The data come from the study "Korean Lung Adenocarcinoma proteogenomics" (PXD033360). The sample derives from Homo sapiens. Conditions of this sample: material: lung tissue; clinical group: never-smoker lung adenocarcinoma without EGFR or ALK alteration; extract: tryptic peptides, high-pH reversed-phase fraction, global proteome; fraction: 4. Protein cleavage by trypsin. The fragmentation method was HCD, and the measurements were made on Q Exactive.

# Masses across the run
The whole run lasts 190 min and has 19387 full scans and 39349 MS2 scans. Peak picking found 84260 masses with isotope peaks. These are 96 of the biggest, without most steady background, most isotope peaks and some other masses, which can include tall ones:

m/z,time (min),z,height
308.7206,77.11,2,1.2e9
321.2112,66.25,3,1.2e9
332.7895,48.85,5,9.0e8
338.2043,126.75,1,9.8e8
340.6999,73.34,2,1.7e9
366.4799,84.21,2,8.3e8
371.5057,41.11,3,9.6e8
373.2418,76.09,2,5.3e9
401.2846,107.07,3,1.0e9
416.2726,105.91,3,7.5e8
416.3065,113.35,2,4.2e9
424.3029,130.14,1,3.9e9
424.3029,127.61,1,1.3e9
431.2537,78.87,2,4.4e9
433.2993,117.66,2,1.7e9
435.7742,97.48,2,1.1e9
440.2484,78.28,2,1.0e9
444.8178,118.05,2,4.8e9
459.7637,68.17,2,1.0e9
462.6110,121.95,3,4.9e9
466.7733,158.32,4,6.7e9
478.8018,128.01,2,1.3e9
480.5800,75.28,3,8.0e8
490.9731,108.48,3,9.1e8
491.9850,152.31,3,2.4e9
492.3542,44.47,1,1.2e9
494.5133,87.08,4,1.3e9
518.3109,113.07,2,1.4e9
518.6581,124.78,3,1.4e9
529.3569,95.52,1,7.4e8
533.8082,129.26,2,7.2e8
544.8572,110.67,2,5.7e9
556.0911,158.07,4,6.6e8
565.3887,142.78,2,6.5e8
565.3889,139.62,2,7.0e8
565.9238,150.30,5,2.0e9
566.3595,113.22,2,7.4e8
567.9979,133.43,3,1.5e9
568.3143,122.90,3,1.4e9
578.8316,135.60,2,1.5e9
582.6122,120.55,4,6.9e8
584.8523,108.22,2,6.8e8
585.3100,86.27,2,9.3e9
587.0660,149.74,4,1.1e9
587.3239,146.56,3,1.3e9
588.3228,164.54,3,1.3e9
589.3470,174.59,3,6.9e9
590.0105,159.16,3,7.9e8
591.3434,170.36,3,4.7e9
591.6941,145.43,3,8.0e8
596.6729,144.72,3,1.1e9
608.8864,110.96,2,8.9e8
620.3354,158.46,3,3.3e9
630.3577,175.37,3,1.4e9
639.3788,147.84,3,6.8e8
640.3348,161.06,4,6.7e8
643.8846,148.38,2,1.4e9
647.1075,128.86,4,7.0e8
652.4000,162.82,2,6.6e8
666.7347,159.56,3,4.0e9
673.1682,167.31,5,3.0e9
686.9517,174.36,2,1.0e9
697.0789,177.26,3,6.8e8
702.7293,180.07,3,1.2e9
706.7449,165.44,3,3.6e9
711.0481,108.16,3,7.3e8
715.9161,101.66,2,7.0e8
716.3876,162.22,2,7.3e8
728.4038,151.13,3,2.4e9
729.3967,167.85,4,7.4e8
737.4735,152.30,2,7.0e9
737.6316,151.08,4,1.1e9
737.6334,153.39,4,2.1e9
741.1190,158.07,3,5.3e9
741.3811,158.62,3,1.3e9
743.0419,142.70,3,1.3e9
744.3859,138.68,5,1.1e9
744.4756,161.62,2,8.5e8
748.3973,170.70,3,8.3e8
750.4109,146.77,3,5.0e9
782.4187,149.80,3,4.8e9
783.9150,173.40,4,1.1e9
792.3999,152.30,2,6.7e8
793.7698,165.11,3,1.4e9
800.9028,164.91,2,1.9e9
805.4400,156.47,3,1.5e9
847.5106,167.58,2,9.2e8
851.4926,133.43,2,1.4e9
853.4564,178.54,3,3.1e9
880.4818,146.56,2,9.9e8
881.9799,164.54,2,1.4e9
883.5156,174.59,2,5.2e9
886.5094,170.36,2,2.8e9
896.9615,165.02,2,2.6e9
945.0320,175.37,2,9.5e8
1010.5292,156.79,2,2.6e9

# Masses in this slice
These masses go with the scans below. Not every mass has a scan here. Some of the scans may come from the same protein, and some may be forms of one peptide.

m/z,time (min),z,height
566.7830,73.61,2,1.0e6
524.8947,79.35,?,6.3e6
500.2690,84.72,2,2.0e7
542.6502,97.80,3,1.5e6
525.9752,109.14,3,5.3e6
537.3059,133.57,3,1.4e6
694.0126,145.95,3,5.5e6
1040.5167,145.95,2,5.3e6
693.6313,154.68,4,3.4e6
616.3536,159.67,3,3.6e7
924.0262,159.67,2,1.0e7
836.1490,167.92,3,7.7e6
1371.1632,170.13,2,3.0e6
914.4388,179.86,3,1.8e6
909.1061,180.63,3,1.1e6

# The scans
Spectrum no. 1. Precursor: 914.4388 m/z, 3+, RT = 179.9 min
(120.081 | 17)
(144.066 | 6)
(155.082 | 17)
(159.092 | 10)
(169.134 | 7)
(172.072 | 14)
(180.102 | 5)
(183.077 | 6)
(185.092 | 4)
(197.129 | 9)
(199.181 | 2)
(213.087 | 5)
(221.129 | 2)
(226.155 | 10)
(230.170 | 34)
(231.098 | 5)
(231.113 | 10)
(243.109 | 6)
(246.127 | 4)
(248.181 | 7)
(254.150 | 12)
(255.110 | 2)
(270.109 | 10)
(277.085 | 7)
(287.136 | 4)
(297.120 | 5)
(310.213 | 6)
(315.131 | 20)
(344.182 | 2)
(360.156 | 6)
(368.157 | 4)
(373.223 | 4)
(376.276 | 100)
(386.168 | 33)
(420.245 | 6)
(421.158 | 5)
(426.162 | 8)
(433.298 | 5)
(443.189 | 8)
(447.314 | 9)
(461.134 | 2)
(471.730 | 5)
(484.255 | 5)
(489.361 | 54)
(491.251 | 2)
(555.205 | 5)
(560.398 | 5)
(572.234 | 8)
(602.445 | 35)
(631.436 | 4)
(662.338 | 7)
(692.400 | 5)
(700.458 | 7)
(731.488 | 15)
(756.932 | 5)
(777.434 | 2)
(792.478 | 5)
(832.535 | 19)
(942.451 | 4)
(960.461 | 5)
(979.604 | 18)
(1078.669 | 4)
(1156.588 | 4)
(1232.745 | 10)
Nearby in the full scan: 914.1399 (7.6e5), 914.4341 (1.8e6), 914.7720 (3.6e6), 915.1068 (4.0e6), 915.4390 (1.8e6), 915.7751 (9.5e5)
Top hit: [Acetyl]-TGNAGEWC[Carbamidomethyl]LM[Oxidation]ESDPGVFTELIK[TMT6plex], very strong
Source protein: Ubiquitin carboxyl-terminal hydrolase isozyme L5 (UCHL5, Q9Y5K5)
Fragment matches: 376.276 y1+ +K[TMT6plex] | 489.361 y2+ +I | 602.445 y3+ +L | 731.488 y4+ +E | 832.535 y5+ +T | 979.604 y6+ +F | 1078.669 y7+ +V | 1232.745 y9+ +PG | 144.066 b1+ +[Acetyl]-T | 315.131 b3+ +GN | 386.168 b4+ +A | 443.189 b5+ +G | 572.234 b6+ +E | 183.077 b2-H2O+ | 297.120 b3-H2O+ | 368.157 b4-H2O+ | 426.162 b5-NH3+ | 555.205 b6-NH3+ | 287.136 a3+ | 155.082 internal PG | 172.072 internal GN | 185.092 internal DP-CO | 213.087 internal DP | 231.098 internal TE | 243.109 internal GNA | 254.150 internal PGV | 270.109 internal DPG | 277.085 internal M[Oxidation]E | 344.182 internal TEL | 421.158 internal C[Carbamidomethyl]LM[Oxidation] | 491.251 internal FTEL | 120.081 imm(F) | 159.092 imm(W) | 230.170 cleaved tag

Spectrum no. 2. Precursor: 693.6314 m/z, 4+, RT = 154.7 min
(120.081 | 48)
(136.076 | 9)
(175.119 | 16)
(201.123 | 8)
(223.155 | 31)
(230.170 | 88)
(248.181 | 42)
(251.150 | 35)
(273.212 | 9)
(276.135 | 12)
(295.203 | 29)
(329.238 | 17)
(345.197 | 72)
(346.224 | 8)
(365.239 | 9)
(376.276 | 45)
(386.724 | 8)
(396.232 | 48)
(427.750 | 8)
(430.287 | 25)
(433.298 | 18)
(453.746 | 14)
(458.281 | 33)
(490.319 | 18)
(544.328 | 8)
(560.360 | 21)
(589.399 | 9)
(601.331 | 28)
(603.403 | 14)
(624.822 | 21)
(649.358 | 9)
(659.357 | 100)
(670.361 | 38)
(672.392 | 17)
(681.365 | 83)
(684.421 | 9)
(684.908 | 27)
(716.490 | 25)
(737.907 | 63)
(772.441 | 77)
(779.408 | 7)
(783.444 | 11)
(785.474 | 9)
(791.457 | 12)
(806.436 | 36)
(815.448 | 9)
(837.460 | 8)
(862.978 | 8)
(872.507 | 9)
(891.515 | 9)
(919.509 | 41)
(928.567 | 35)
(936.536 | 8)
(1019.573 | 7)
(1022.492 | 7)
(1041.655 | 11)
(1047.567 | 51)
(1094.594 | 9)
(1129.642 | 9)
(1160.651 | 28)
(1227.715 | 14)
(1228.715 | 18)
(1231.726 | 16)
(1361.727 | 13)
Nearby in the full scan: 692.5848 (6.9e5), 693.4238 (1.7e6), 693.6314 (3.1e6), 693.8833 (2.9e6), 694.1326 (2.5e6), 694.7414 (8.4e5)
Top hit: [TMT6plex]-VSQDLFQLHILNVEDSDRGK[TMT6plex], very strong
Source protein: Immunoglobulin superfamily member 2 (CD101, Q93033)
Fragment matches: 376.276 y1+ +K[TMT6plex] | 433.298 y2+ +G | 589.399 y3+ +R | 295.203 y3++ | 791.457 y5+ +SD | 396.232 y5++ | 453.746 y6++ +D | 624.822 y9++ +NVE | 1361.727 y10+ +L | 681.365 y10++ | 737.907 y11++ +I | 806.436 y12++ +H | 862.978 y13++ +L | 329.238 b1+ +[TMT6plex]-V | 544.328 b3+ +SQ | 659.357 b4+ +D | 772.441 b5+ +L | 919.509 b6+ +F | 1047.567 b7+ +Q | 1160.651 b8+ +L | 649.358 b9++ +H | 891.515 a6+ | 1019.573 a7+ | 223.155 internal LH-CO | 251.150 internal LH | 276.135 internal FQ | 120.081 imm(F) | 230.170 cleaved tag
Apparently also in the isolation window: [TMT6plex]-AGLGSGLSLSGLVHPELSR (3+), giving 175.119 y1+ | 601.331 y5+ | 672.392 b6+ | 785.474 b7+ | 837.460 y7+ | 872.507 b8+ | 1094.594 y10+ | 1129.642 b11+

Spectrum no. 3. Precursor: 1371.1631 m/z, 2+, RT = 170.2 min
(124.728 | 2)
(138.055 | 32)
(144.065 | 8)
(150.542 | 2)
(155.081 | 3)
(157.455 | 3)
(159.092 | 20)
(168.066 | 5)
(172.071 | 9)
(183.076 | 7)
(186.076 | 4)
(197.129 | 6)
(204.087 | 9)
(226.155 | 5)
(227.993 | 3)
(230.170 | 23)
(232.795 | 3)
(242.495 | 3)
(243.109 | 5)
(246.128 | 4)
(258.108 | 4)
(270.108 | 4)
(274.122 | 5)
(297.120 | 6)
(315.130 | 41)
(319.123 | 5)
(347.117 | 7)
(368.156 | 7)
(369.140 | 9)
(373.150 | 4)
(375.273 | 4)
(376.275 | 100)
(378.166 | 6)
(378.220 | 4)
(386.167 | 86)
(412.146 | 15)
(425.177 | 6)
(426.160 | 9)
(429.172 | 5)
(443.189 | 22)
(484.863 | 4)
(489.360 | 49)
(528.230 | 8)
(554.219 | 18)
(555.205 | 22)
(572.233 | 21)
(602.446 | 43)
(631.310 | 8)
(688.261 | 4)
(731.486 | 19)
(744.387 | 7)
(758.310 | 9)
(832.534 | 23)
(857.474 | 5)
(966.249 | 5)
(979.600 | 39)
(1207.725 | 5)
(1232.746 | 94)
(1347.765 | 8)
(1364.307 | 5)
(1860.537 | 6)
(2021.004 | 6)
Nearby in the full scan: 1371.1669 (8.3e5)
Same neutral mass as scan 1, in a different charge state, but 10 min earlier. Shared peaks include scan 1's b6+, y1+, y2+, y3+, y4+, y5+, y6+ and y9+.
Top hit: [Acetyl]-TGNAGEWC[Carbamidomethyl]LM[Oxidation]ESDPGVFTELIK[TMT6plex], strong
Source protein: Ubiquitin carboxyl-terminal hydrolase isozyme L5 (UCHL5, Q9Y5K5)
Fragment matches: 376.275 y1+ +K[TMT6plex] | 489.360 y2+ +I | 602.446 y3+ +L | 731.486 y4+ +E | 832.534 y5+ +T | 979.600 y6+ +F | 1232.746 y9+ +PGV | 1347.765 y10+ +D | 144.065 b1+ +[Acetyl]-T | 315.130 b3+ +GN | 386.167 b4+ +A | 443.189 b5+ +G | 572.233 b6+ +E | 758.310 b7+ +W | 183.076 b2-H2O+ | 297.120 b3-H2O+ | 368.156 b4-H2O+ | 369.140 b4-NH3+ | 425.177 b5-H2O+ | 426.160 b5-NH3+ | 554.219 b6-H2O+ | 555.205 b6-NH3+ | 155.081 internal PG | 172.071 internal GN | 243.109 internal GNA | 246.128 internal C[Carbamidomethyl]L-CO | 258.108 internal AGE | 270.108 internal DPG | 274.122 internal C[Carbamidomethyl]L | 319.123 internal WC[Carbamidomethyl]-CO | 347.117 internal WC[Carbamidomethyl] | 373.150 internal GEW | 378.166 internal FTE | 631.310 internal PGVFTE | 159.092 imm(W) | 230.170 cleaved tag

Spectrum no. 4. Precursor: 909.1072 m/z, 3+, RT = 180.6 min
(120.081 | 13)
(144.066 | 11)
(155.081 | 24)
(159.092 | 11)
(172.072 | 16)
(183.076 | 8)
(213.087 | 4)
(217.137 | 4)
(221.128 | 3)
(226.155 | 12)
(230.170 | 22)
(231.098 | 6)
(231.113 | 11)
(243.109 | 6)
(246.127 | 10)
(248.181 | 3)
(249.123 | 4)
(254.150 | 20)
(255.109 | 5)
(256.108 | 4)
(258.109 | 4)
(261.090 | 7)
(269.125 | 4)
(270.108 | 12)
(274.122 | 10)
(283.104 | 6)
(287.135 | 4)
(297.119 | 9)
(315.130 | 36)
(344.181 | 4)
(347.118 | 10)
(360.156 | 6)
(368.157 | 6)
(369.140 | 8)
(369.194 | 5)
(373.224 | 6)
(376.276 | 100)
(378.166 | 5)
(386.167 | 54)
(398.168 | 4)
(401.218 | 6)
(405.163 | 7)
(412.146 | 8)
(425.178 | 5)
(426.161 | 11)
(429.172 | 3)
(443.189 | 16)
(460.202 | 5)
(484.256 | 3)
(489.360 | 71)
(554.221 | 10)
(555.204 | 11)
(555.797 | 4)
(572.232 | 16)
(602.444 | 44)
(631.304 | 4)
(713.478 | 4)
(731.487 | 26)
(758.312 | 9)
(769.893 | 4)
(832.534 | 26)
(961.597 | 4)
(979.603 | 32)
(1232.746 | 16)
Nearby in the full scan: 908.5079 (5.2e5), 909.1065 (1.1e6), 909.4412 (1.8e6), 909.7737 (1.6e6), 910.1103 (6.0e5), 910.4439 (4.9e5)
Against scan 1, this peptide measures about 15.99 Da lighter. Shared peaks include that scan's b6+, y1+, y2+, y3+, y4+, y5+, y6+ and y9+.
Top hit: [Acetyl]-TGNAGEWC[Carbamidomethyl]LMESDPGVFTELIK[TMT6plex], very strong
Source protein: Ubiquitin carboxyl-terminal hydrolase isozyme L5 (UCHL5, Q9Y5K5)
Fragment matches: 376.276 y1+ +K[TMT6plex] | 489.360 y2+ +I | 602.444 y3+ +L | 731.487 y4+ +E | 832.534 y5+ +T | 979.603 y6+ +F | 1232.746 y9+ +PGV | 144.066 b1+ +[Acetyl]-T | 315.130 b3+ +GN | 386.167 b4+ +A | 443.189 b5+ +G | 572.232 b6+ +E | 758.312 b7+ +W | 713.478 y4-H2O+ | 961.597 y6-H2O+ | 183.076 b2-H2O+ | 297.119 b3-H2O+ | 368.157 b4-H2O+ | 369.140 b4-NH3+ | 425.178 b5-H2O+ | 426.161 b5-NH3+ | 554.221 b6-H2O+ | 555.204 b6-NH3+ | 287.135 a3+ | 155.081 internal PG | 172.072 internal GN | 213.087 internal DP | 221.128 internal FT-CO | 231.098 internal TE | 231.113 internal FT-H2O | 243.109 internal GNA | 246.127 internal C[Carbamidomethyl]L-CO | 249.123 internal FT | 254.150 internal PGV | 258.109 internal AGE | 261.090 internal ME | 270.108 internal DPG | 274.122 internal C[Carbamidomethyl]L | 344.181 internal TEL | 347.118 internal WC[Carbamidomethyl] | 360.156 internal FTE-H2O | 378.166 internal FTE | 401.218 internal PGVF | 405.163 internal C[Carbamidomethyl]LM | 460.202 internal WC[Carbamidomethyl]L | 120.081 imm(F) | 159.092 imm(W) | 230.170 cleaved tag

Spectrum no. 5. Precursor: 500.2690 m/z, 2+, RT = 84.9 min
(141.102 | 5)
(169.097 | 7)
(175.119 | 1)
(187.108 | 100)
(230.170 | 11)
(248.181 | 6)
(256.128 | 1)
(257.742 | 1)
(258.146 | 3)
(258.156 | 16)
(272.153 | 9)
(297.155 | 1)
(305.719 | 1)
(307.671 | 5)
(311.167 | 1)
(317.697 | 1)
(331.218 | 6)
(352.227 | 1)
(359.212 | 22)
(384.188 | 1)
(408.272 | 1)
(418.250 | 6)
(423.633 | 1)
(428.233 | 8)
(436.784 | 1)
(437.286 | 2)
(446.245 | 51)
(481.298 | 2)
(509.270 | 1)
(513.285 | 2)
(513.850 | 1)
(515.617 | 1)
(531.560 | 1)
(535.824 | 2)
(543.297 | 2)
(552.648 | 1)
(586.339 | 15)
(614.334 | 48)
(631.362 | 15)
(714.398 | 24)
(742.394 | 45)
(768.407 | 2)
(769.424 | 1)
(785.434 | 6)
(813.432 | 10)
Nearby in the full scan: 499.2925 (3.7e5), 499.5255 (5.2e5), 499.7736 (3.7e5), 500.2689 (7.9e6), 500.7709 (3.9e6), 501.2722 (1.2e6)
Top hit: [TMT6plex]-ESPAQAPA, very strong
Source protein: DDRGK domain-containing protein 1 (DDRGK1, Q96HY6)
Fragment matches: 187.108 y2+ +PA | 258.146 y3+ +A | 359.212 b1+ +[TMT6plex]-E | 446.245 b2+ +S | 543.297 b3+ +P | 614.334 b4+ +A | 742.394 b5+ +Q | 813.432 b6+ +A | 169.097 y2-H2O+ | 428.233 b2-H2O+ | 331.218 a1+ | 418.250 a2+ | 586.339 a4+ | 714.398 a5+ | 785.434 a6+ | 256.128 internal SPA | 297.155 internal PAQ | 384.188 internal SPAQ | 230.170 cleaved tag

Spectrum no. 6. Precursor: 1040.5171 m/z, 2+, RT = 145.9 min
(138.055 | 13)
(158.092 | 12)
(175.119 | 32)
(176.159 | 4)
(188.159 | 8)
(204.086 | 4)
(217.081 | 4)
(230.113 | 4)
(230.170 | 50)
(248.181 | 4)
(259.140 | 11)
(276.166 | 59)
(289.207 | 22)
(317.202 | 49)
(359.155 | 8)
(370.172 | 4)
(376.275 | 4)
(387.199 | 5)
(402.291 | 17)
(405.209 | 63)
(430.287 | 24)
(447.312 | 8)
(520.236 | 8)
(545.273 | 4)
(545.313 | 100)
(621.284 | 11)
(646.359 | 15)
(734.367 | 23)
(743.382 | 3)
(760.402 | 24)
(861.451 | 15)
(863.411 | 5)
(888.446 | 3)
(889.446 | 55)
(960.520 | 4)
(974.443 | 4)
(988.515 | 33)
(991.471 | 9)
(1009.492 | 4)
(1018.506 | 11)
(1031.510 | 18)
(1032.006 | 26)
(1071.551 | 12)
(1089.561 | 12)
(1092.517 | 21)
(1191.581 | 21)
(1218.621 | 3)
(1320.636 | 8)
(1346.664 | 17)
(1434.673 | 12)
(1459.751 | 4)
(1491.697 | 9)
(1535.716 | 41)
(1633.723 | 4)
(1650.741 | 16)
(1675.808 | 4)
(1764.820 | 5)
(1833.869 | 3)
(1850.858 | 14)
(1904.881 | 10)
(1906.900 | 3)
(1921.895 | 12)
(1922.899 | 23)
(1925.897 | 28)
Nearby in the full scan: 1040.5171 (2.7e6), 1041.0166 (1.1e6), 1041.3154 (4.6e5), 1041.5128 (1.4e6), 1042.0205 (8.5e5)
Top hit: [TMT6plex]-SLDTNEVTQEITDETR, very strong
Source protein: Mitogen-activated protein kinase kinase kinase kinase 2 (MAP4K2, Q12851)
Fragment matches: 175.119 y1+ +R | 276.166 y2+ +T | 405.209 y3+ +E | 520.236 y4+ +D | 621.284 y5+ +T | 734.367 y6+ +I | 863.411 y7+ +E | 991.471 y8+ +Q | 1092.517 y9+ +T | 1191.581 y10+ +V | 1320.636 y11+ +E | 1434.673 y12+ +N | 1535.716 y13+ +T | 1650.741 y14+ +D | 317.202 b1+ +[TMT6plex]-S | 430.287 b2+ +L | 545.313 b3+ +D | 646.359 b4+ +T | 760.402 b5+ +N | 889.446 b6+ +E | 988.515 b7+ +V | 1089.561 b8+ +T | 1346.664 b10+ +QE | 1459.751 b11+ +I | 1675.808 b13+ +TD | 158.092 y1-NH3+ | 259.140 y2-NH3+ | 387.199 y3-H2O+ | 974.443 y8-NH3+ | 1633.723 y14-NH3+ | 743.382 b5-NH3+ | 1071.551 b8-H2O+ | 289.207 a1+ | 402.291 a2+ | 861.451 a6+ | 960.520 a7+ | 1031.510 precursor-H2O++ | 1032.006 precursor-NH3++ | 217.081 internal DT | 230.113 internal TQ | 359.155 internal TQE | 230.170 cleaved tag

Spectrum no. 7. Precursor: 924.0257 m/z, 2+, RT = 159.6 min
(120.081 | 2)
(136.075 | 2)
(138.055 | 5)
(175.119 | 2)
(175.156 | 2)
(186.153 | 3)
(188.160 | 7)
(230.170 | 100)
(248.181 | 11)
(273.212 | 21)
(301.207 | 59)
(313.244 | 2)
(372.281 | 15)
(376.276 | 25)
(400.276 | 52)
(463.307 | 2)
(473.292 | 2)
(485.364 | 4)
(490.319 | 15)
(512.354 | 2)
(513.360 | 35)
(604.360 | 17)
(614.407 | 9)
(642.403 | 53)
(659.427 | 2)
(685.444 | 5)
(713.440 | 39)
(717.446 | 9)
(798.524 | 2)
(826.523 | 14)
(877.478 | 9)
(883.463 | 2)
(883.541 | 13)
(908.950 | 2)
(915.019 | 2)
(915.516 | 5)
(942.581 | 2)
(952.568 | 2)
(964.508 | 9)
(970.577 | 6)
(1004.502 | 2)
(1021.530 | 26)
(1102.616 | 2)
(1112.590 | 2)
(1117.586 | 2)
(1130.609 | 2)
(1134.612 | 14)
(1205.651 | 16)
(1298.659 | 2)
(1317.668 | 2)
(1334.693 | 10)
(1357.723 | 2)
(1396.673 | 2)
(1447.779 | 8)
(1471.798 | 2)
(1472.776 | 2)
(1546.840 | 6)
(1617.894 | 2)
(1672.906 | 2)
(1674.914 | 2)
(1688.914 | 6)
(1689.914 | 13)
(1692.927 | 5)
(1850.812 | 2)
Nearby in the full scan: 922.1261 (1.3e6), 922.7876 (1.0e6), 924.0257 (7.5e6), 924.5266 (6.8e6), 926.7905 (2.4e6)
Top hit: [TMT6plex]-AVLEALGSC[Carbamidomethyl]LNNK[TMT6plex], very strong
Source protein: Serine hydroxymethyltransferase, cytosolic (SHMT1, P34896)
Fragment matches: 376.276 y1+ +K[TMT6plex] | 490.319 y2+ +N | 604.360 y3+ +N | 717.446 y4+ +L | 877.478 y5+ +C[Carbamidomethyl] | 964.508 y6+ +S | 1021.530 y7+ +G | 1134.612 y8+ +L | 1205.651 y9+ +A | 1334.693 y10+ +E | 1447.779 y11+ +L | 1546.840 y12+ +V | 301.207 b1+ +[TMT6plex]-A | 400.276 b2+ +V | 513.360 b3+ +L | 642.403 b4+ +E | 713.440 b5+ +A | 826.523 b6+ +L | 883.541 b7+ +G | 970.577 b8+ +S | 1130.609 b9+ +C[Carbamidomethyl] | 1357.723 b11+ +LN | 473.292 y2-NH3+ | 1004.502 y7-NH3+ | 1117.586 y8-NH3+ | 1317.668 y10-NH3+ | 952.568 b8-H2O+ | 1112.590 b9-H2O+ | 273.212 a1+ | 372.281 a2+ | 485.364 a3+ | 614.407 a4+ | 685.444 a5+ | 798.524 a6+ | 942.581 a8+ | 1102.616 a9+ | 915.019 precursor-H2O++ | 915.516 precursor-NH3++ | 230.170 cleaved tag

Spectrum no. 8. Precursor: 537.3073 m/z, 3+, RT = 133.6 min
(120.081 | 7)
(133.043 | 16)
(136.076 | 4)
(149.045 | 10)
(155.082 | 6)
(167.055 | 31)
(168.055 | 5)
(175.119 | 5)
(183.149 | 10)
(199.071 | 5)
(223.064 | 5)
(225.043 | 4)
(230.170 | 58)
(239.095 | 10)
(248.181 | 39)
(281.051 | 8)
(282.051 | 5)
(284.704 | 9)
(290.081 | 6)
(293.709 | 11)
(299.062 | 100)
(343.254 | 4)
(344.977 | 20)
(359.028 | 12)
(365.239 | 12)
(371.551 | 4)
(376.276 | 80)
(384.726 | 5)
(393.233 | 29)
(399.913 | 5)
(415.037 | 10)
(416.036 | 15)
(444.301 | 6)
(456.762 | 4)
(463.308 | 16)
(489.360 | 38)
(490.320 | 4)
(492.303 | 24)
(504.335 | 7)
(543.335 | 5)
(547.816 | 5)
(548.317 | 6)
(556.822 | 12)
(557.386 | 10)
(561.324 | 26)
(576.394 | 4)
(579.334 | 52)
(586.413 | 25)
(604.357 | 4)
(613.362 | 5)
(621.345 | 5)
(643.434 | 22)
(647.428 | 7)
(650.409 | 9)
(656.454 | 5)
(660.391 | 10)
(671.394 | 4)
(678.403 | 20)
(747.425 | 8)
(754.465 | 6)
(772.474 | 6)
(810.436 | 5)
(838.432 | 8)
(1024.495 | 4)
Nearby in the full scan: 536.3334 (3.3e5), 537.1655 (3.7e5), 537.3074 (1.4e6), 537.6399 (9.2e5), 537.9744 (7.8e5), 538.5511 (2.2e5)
Top hit: [TMT6plex]-YVSVC[Carbamidomethyl]EGPLK[TMT6plex], very strong
Source protein: RAB7A-interacting MON1-CCZ1 complex subunit 1 (RIMOC1, A6NDU8)
Fragment matches: 376.276 y1+ +K[TMT6plex] | 489.360 y2+ +L | 586.413 y3+ +P | 293.709 y3++ | 643.434 y4+ +G | 772.474 y5+ +E | 393.233 b1+ +[TMT6plex]-Y | 492.303 b2+ +V | 579.334 b3+ +S | 678.403 b4+ +V | 838.432 b5+ +C[Carbamidomethyl] | 1024.495 b7+ +EG | 754.465 y5-H2O+ | 561.324 b3-H2O+ | 660.391 b4-H2O+ | 365.239 a1+ | 650.409 a4+ | 810.436 a5+ | 155.082 internal GP | 290.081 internal C[Carbamidomethyl]E | 133.043 imm(C(cam)) | 136.076 imm(Y) | 230.170 cleaved tag

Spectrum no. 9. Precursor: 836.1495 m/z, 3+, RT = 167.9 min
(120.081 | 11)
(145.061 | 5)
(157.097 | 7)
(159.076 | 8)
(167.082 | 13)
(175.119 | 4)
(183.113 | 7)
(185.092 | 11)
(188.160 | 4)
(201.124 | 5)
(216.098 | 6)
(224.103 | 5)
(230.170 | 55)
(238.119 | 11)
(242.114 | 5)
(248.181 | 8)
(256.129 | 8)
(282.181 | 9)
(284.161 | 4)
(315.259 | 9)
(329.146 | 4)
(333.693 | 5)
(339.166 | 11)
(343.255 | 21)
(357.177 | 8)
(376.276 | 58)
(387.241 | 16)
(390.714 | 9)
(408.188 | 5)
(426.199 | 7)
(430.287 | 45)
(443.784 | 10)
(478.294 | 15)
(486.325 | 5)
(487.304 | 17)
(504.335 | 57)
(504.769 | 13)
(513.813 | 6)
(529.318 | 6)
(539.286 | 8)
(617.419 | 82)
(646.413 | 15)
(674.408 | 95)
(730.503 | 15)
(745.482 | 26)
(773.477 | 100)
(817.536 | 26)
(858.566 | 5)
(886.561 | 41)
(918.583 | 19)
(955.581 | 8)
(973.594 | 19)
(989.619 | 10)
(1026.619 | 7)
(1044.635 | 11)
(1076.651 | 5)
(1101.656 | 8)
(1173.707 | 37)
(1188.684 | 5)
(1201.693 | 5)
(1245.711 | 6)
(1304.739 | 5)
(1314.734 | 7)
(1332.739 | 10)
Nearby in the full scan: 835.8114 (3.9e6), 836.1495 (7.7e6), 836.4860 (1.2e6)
Top hit: [TMT6plex]-LSPFVLSAGSGSPSATSILQK[TMT6plex] picked at isotope +1, very strong
Source protein: Synergin gamma (SYNRG, Q9UMZ2)
Fragment matches: 376.276 y1+ +K[TMT6plex] | 504.335 y2+ +Q | 617.419 y3+ +L | 730.503 y4+ +I | 817.536 y5+ +S | 918.583 y6+ +T | 989.619 y7+ +A | 1076.651 y8+ +S | 1173.707 y9+ +P | 343.255 b1+ +[TMT6plex]-L | 430.287 b2+ +S | 674.408 b4+ +PF | 773.477 b5+ +V | 886.561 b6+ +L | 973.594 b7+ +S | 1044.635 b8+ +A | 1101.656 b9+ +G | 1188.684 b10+ +S | 1245.711 b11+ +G | 1332.739 b12+ +S | 486.325 y2-H2O+ | 487.304 y2-NH3+ | 955.581 b7-H2O+ | 1026.619 b8-H2O+ | 1314.734 b12-H2O+ | 315.259 a1+ | 646.413 a4+ | 745.482 a5+ | 858.566 a6+ | 1304.739 a12+ | 145.061 internal GS | 157.097 internal SP-CO | 159.076 internal SA | 167.082 internal SP-H2O | 183.113 internal LS-H2O | 185.092 internal SP | 201.124 internal LS | 216.098 internal SAG | 224.103 internal GSP-H2O | 238.119 internal PSA-H2O | 242.114 internal GSP | 256.129 internal PSA | 329.146 internal SGSP | 357.177 internal PSAT | 120.081 imm(F) | 230.170 cleaved tag

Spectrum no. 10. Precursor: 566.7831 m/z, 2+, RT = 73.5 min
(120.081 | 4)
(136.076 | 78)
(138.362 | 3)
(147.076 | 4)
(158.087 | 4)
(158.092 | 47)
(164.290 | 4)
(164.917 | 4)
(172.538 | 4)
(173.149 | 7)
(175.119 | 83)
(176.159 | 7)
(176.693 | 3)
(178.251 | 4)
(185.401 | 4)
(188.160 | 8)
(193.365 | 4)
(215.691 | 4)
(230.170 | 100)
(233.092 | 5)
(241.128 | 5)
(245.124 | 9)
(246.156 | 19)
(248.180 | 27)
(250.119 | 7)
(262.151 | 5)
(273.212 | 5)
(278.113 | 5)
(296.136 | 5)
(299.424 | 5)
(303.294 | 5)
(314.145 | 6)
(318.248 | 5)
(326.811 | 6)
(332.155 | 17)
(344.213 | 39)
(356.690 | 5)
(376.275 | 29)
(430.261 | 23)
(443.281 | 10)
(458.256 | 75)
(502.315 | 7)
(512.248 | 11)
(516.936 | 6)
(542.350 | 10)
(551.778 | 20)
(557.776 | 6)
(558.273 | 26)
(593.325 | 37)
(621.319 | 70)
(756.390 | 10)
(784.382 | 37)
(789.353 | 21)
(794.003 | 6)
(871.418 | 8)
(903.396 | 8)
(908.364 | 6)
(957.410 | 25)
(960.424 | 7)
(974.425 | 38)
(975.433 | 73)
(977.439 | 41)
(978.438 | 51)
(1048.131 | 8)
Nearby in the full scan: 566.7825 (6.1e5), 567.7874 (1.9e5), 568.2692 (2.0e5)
Top hit: [TMT6plex]-NNYYSSR, very strong
Source protein: Partitioning defective 3 homolog (PARD3, Q8TEW0)
Fragment matches: 175.119 y1+ +R | 262.151 y2+ +S | 512.248 y4+ +YS | 789.353 y6+ +NY | 344.213 b1+ +[TMT6plex]-N | 458.256 b2+ +N | 621.319 b3+ +Y | 784.382 b4+ +Y | 871.418 b5+ +S | 158.092 y1-NH3+ | 245.124 y2-NH3+ | 332.155 y3-NH3+ | 430.261 a2+ | 593.325 a3+ | 756.390 a4+ | 557.776 precursor-H2O++ | 558.273 precursor-NH3++ | 250.119 internal NY-CO | 278.113 internal NY | 136.076 imm(Y) | 230.170 cleaved tag

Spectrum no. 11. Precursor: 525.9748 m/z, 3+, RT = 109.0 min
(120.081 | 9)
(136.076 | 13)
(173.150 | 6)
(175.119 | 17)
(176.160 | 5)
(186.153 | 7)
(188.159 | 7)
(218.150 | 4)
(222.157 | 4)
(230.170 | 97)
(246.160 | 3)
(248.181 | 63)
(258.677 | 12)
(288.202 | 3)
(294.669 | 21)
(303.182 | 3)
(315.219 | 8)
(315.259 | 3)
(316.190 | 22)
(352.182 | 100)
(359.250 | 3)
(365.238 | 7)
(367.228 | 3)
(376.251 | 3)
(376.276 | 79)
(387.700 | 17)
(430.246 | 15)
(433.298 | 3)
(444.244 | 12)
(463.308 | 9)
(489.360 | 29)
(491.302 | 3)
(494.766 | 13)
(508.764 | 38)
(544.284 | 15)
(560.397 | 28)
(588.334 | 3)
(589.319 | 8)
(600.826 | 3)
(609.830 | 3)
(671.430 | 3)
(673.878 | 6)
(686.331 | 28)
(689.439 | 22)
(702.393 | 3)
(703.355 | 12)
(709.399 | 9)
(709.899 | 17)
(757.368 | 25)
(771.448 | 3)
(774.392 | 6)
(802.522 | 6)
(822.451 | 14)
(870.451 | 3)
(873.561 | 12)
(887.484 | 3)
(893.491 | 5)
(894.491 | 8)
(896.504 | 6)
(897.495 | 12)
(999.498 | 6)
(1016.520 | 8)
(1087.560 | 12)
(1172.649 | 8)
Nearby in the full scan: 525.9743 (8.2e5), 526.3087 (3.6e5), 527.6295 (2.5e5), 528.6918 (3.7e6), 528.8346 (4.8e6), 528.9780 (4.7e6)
Top hit: [TMT6plex]-SRDDALEAIK[TMT6plex], very strong
Source protein: Synergin gamma (SYNRG, Q9UMZ2)
Fragment matches: 376.276 y1+ +K[TMT6plex] | 489.360 y2+ +I | 560.397 y3+ +A | 689.439 y4+ +E | 802.522 y5+ +L | 873.561 y6+ +A | 588.334 b3+ +[TMT6plex]-SRD | 294.669 b3++ | 703.355 b4+ +D | 352.182 b4++ | 774.392 b5+ +A | 387.700 b5++ | 887.484 b6+ +L | 444.244 b6++ | 1016.520 b7+ +E | 508.764 b7++ | 1087.560 b8+ +A | 544.284 b8++ | 600.826 b9++ +I | 359.250 y1-NH3+ | 671.430 y4-H2O+ | 686.331 b4-NH3+ | 757.368 b5-NH3+ | 870.451 b6-NH3+ | 999.498 b7-NH3+ | 230.170 cleaved tag

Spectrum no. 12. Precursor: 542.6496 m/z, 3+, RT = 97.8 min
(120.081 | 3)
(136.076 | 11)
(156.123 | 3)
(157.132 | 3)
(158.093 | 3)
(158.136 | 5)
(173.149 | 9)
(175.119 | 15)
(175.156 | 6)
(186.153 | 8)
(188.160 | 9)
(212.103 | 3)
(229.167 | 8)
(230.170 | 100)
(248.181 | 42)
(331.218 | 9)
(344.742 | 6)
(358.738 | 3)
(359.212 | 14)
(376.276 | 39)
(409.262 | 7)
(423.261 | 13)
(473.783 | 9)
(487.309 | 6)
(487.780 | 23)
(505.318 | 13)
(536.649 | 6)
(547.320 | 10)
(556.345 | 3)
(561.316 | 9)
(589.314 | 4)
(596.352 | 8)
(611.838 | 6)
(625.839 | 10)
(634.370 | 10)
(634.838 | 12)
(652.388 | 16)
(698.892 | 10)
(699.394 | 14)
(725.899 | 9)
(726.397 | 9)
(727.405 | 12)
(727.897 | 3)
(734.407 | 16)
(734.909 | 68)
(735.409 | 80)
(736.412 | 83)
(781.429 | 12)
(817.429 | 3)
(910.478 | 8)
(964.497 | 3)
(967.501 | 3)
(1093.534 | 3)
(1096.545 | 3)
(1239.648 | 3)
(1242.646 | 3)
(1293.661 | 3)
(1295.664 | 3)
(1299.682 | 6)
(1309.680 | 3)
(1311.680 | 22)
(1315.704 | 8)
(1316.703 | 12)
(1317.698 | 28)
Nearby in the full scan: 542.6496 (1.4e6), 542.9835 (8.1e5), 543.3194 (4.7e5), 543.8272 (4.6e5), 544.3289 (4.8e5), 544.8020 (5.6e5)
Top hit: [TMT6plex]-EK[TMT6plex]EEFEK[TMT6plex], very strong
Source protein: U3 small nucleolar RNA-associated protein 6 homolog (UTP6, Q9NYH9)
Fragment matches: 376.276 y1+ +K[TMT6plex] | 505.318 y2+ +E | 652.388 y3+ +F | 781.429 y4+ +E | 910.478 y5+ +E | 634.370 y6++ +K[TMT6plex] | 359.212 b1+ +[TMT6plex]-E | 358.738 b2++ +K[TMT6plex] | 423.261 b3++ +E | 487.780 b4++ +E | 561.316 b5++ +F | 625.839 b6++ +E | 487.309 y2-H2O+ | 331.218 a1+ | 536.649 precursor-H2O+++ | 120.081 imm(F) | 230.170 cleaved tag

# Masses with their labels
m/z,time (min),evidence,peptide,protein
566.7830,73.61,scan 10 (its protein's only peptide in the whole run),[TMT6plex]-NNYYSSR,PARD3 (rests on one peptide)
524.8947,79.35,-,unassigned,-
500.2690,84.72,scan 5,[TMT6plex]-ESPAQAPA,DDRGK1
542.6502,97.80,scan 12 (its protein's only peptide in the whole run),[TMT6plex]-EK[TMT6plex]EEFEK[TMT6plex],UTP6 (rests on one peptide)
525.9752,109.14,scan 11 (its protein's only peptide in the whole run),[TMT6plex]-SRDDALEAIK[TMT6plex],SYNRG (rests on one peptide)
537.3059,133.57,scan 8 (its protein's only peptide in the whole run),[TMT6plex]-YVSVC[Carbamidomethyl]EGPLK[TMT6plex],RIMOC1 (rests on one peptide)
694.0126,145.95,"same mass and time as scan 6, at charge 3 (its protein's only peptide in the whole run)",[TMT6plex]-SLDTNEVTQEITDETR,MAP4K2 (rests on one peptide)
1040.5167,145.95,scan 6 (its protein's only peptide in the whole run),[TMT6plex]-SLDTNEVTQEITDETR,MAP4K2 (rests on one peptide)
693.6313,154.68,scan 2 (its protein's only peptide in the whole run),[TMT6plex]-VSQDLFQLHILNVEDSDRGK[TMT6plex],CD101 (rests on one peptide)
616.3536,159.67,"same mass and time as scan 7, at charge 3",[TMT6plex]-AVLEALGSC[Carbamidomethyl]LNNK[TMT6plex],SHMT1
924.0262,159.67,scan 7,[TMT6plex]-AVLEALGSC[Carbamidomethyl]LNNK[TMT6plex],SHMT1
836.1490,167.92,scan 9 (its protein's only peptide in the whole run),[TMT6plex]-LSPFVLSAGSGSPSATSILQK[TMT6plex] picked at isotope +1,SYNRG (rests on one peptide)
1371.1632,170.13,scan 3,[Acetyl]-TGNAGEWC[Carbamidomethyl]LM[Oxidation]ESDPGVFTELIK[TMT6plex],UCHL5
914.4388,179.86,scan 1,[Acetyl]-TGNAGEWC[Carbamidomethyl]LM[Oxidation]ESDPGVFTELIK[TMT6plex],UCHL5
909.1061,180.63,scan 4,[Acetyl]-TGNAGEWC[Carbamidomethyl]LMESDPGVFTELIK[TMT6plex],UCHL5

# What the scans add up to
- Scans 9 and 11: 2 peptides of Synergin gamma (SYNRG, Q9UMZ2). These scans cover residues 164-173 and 908-928 of its 1314 residues.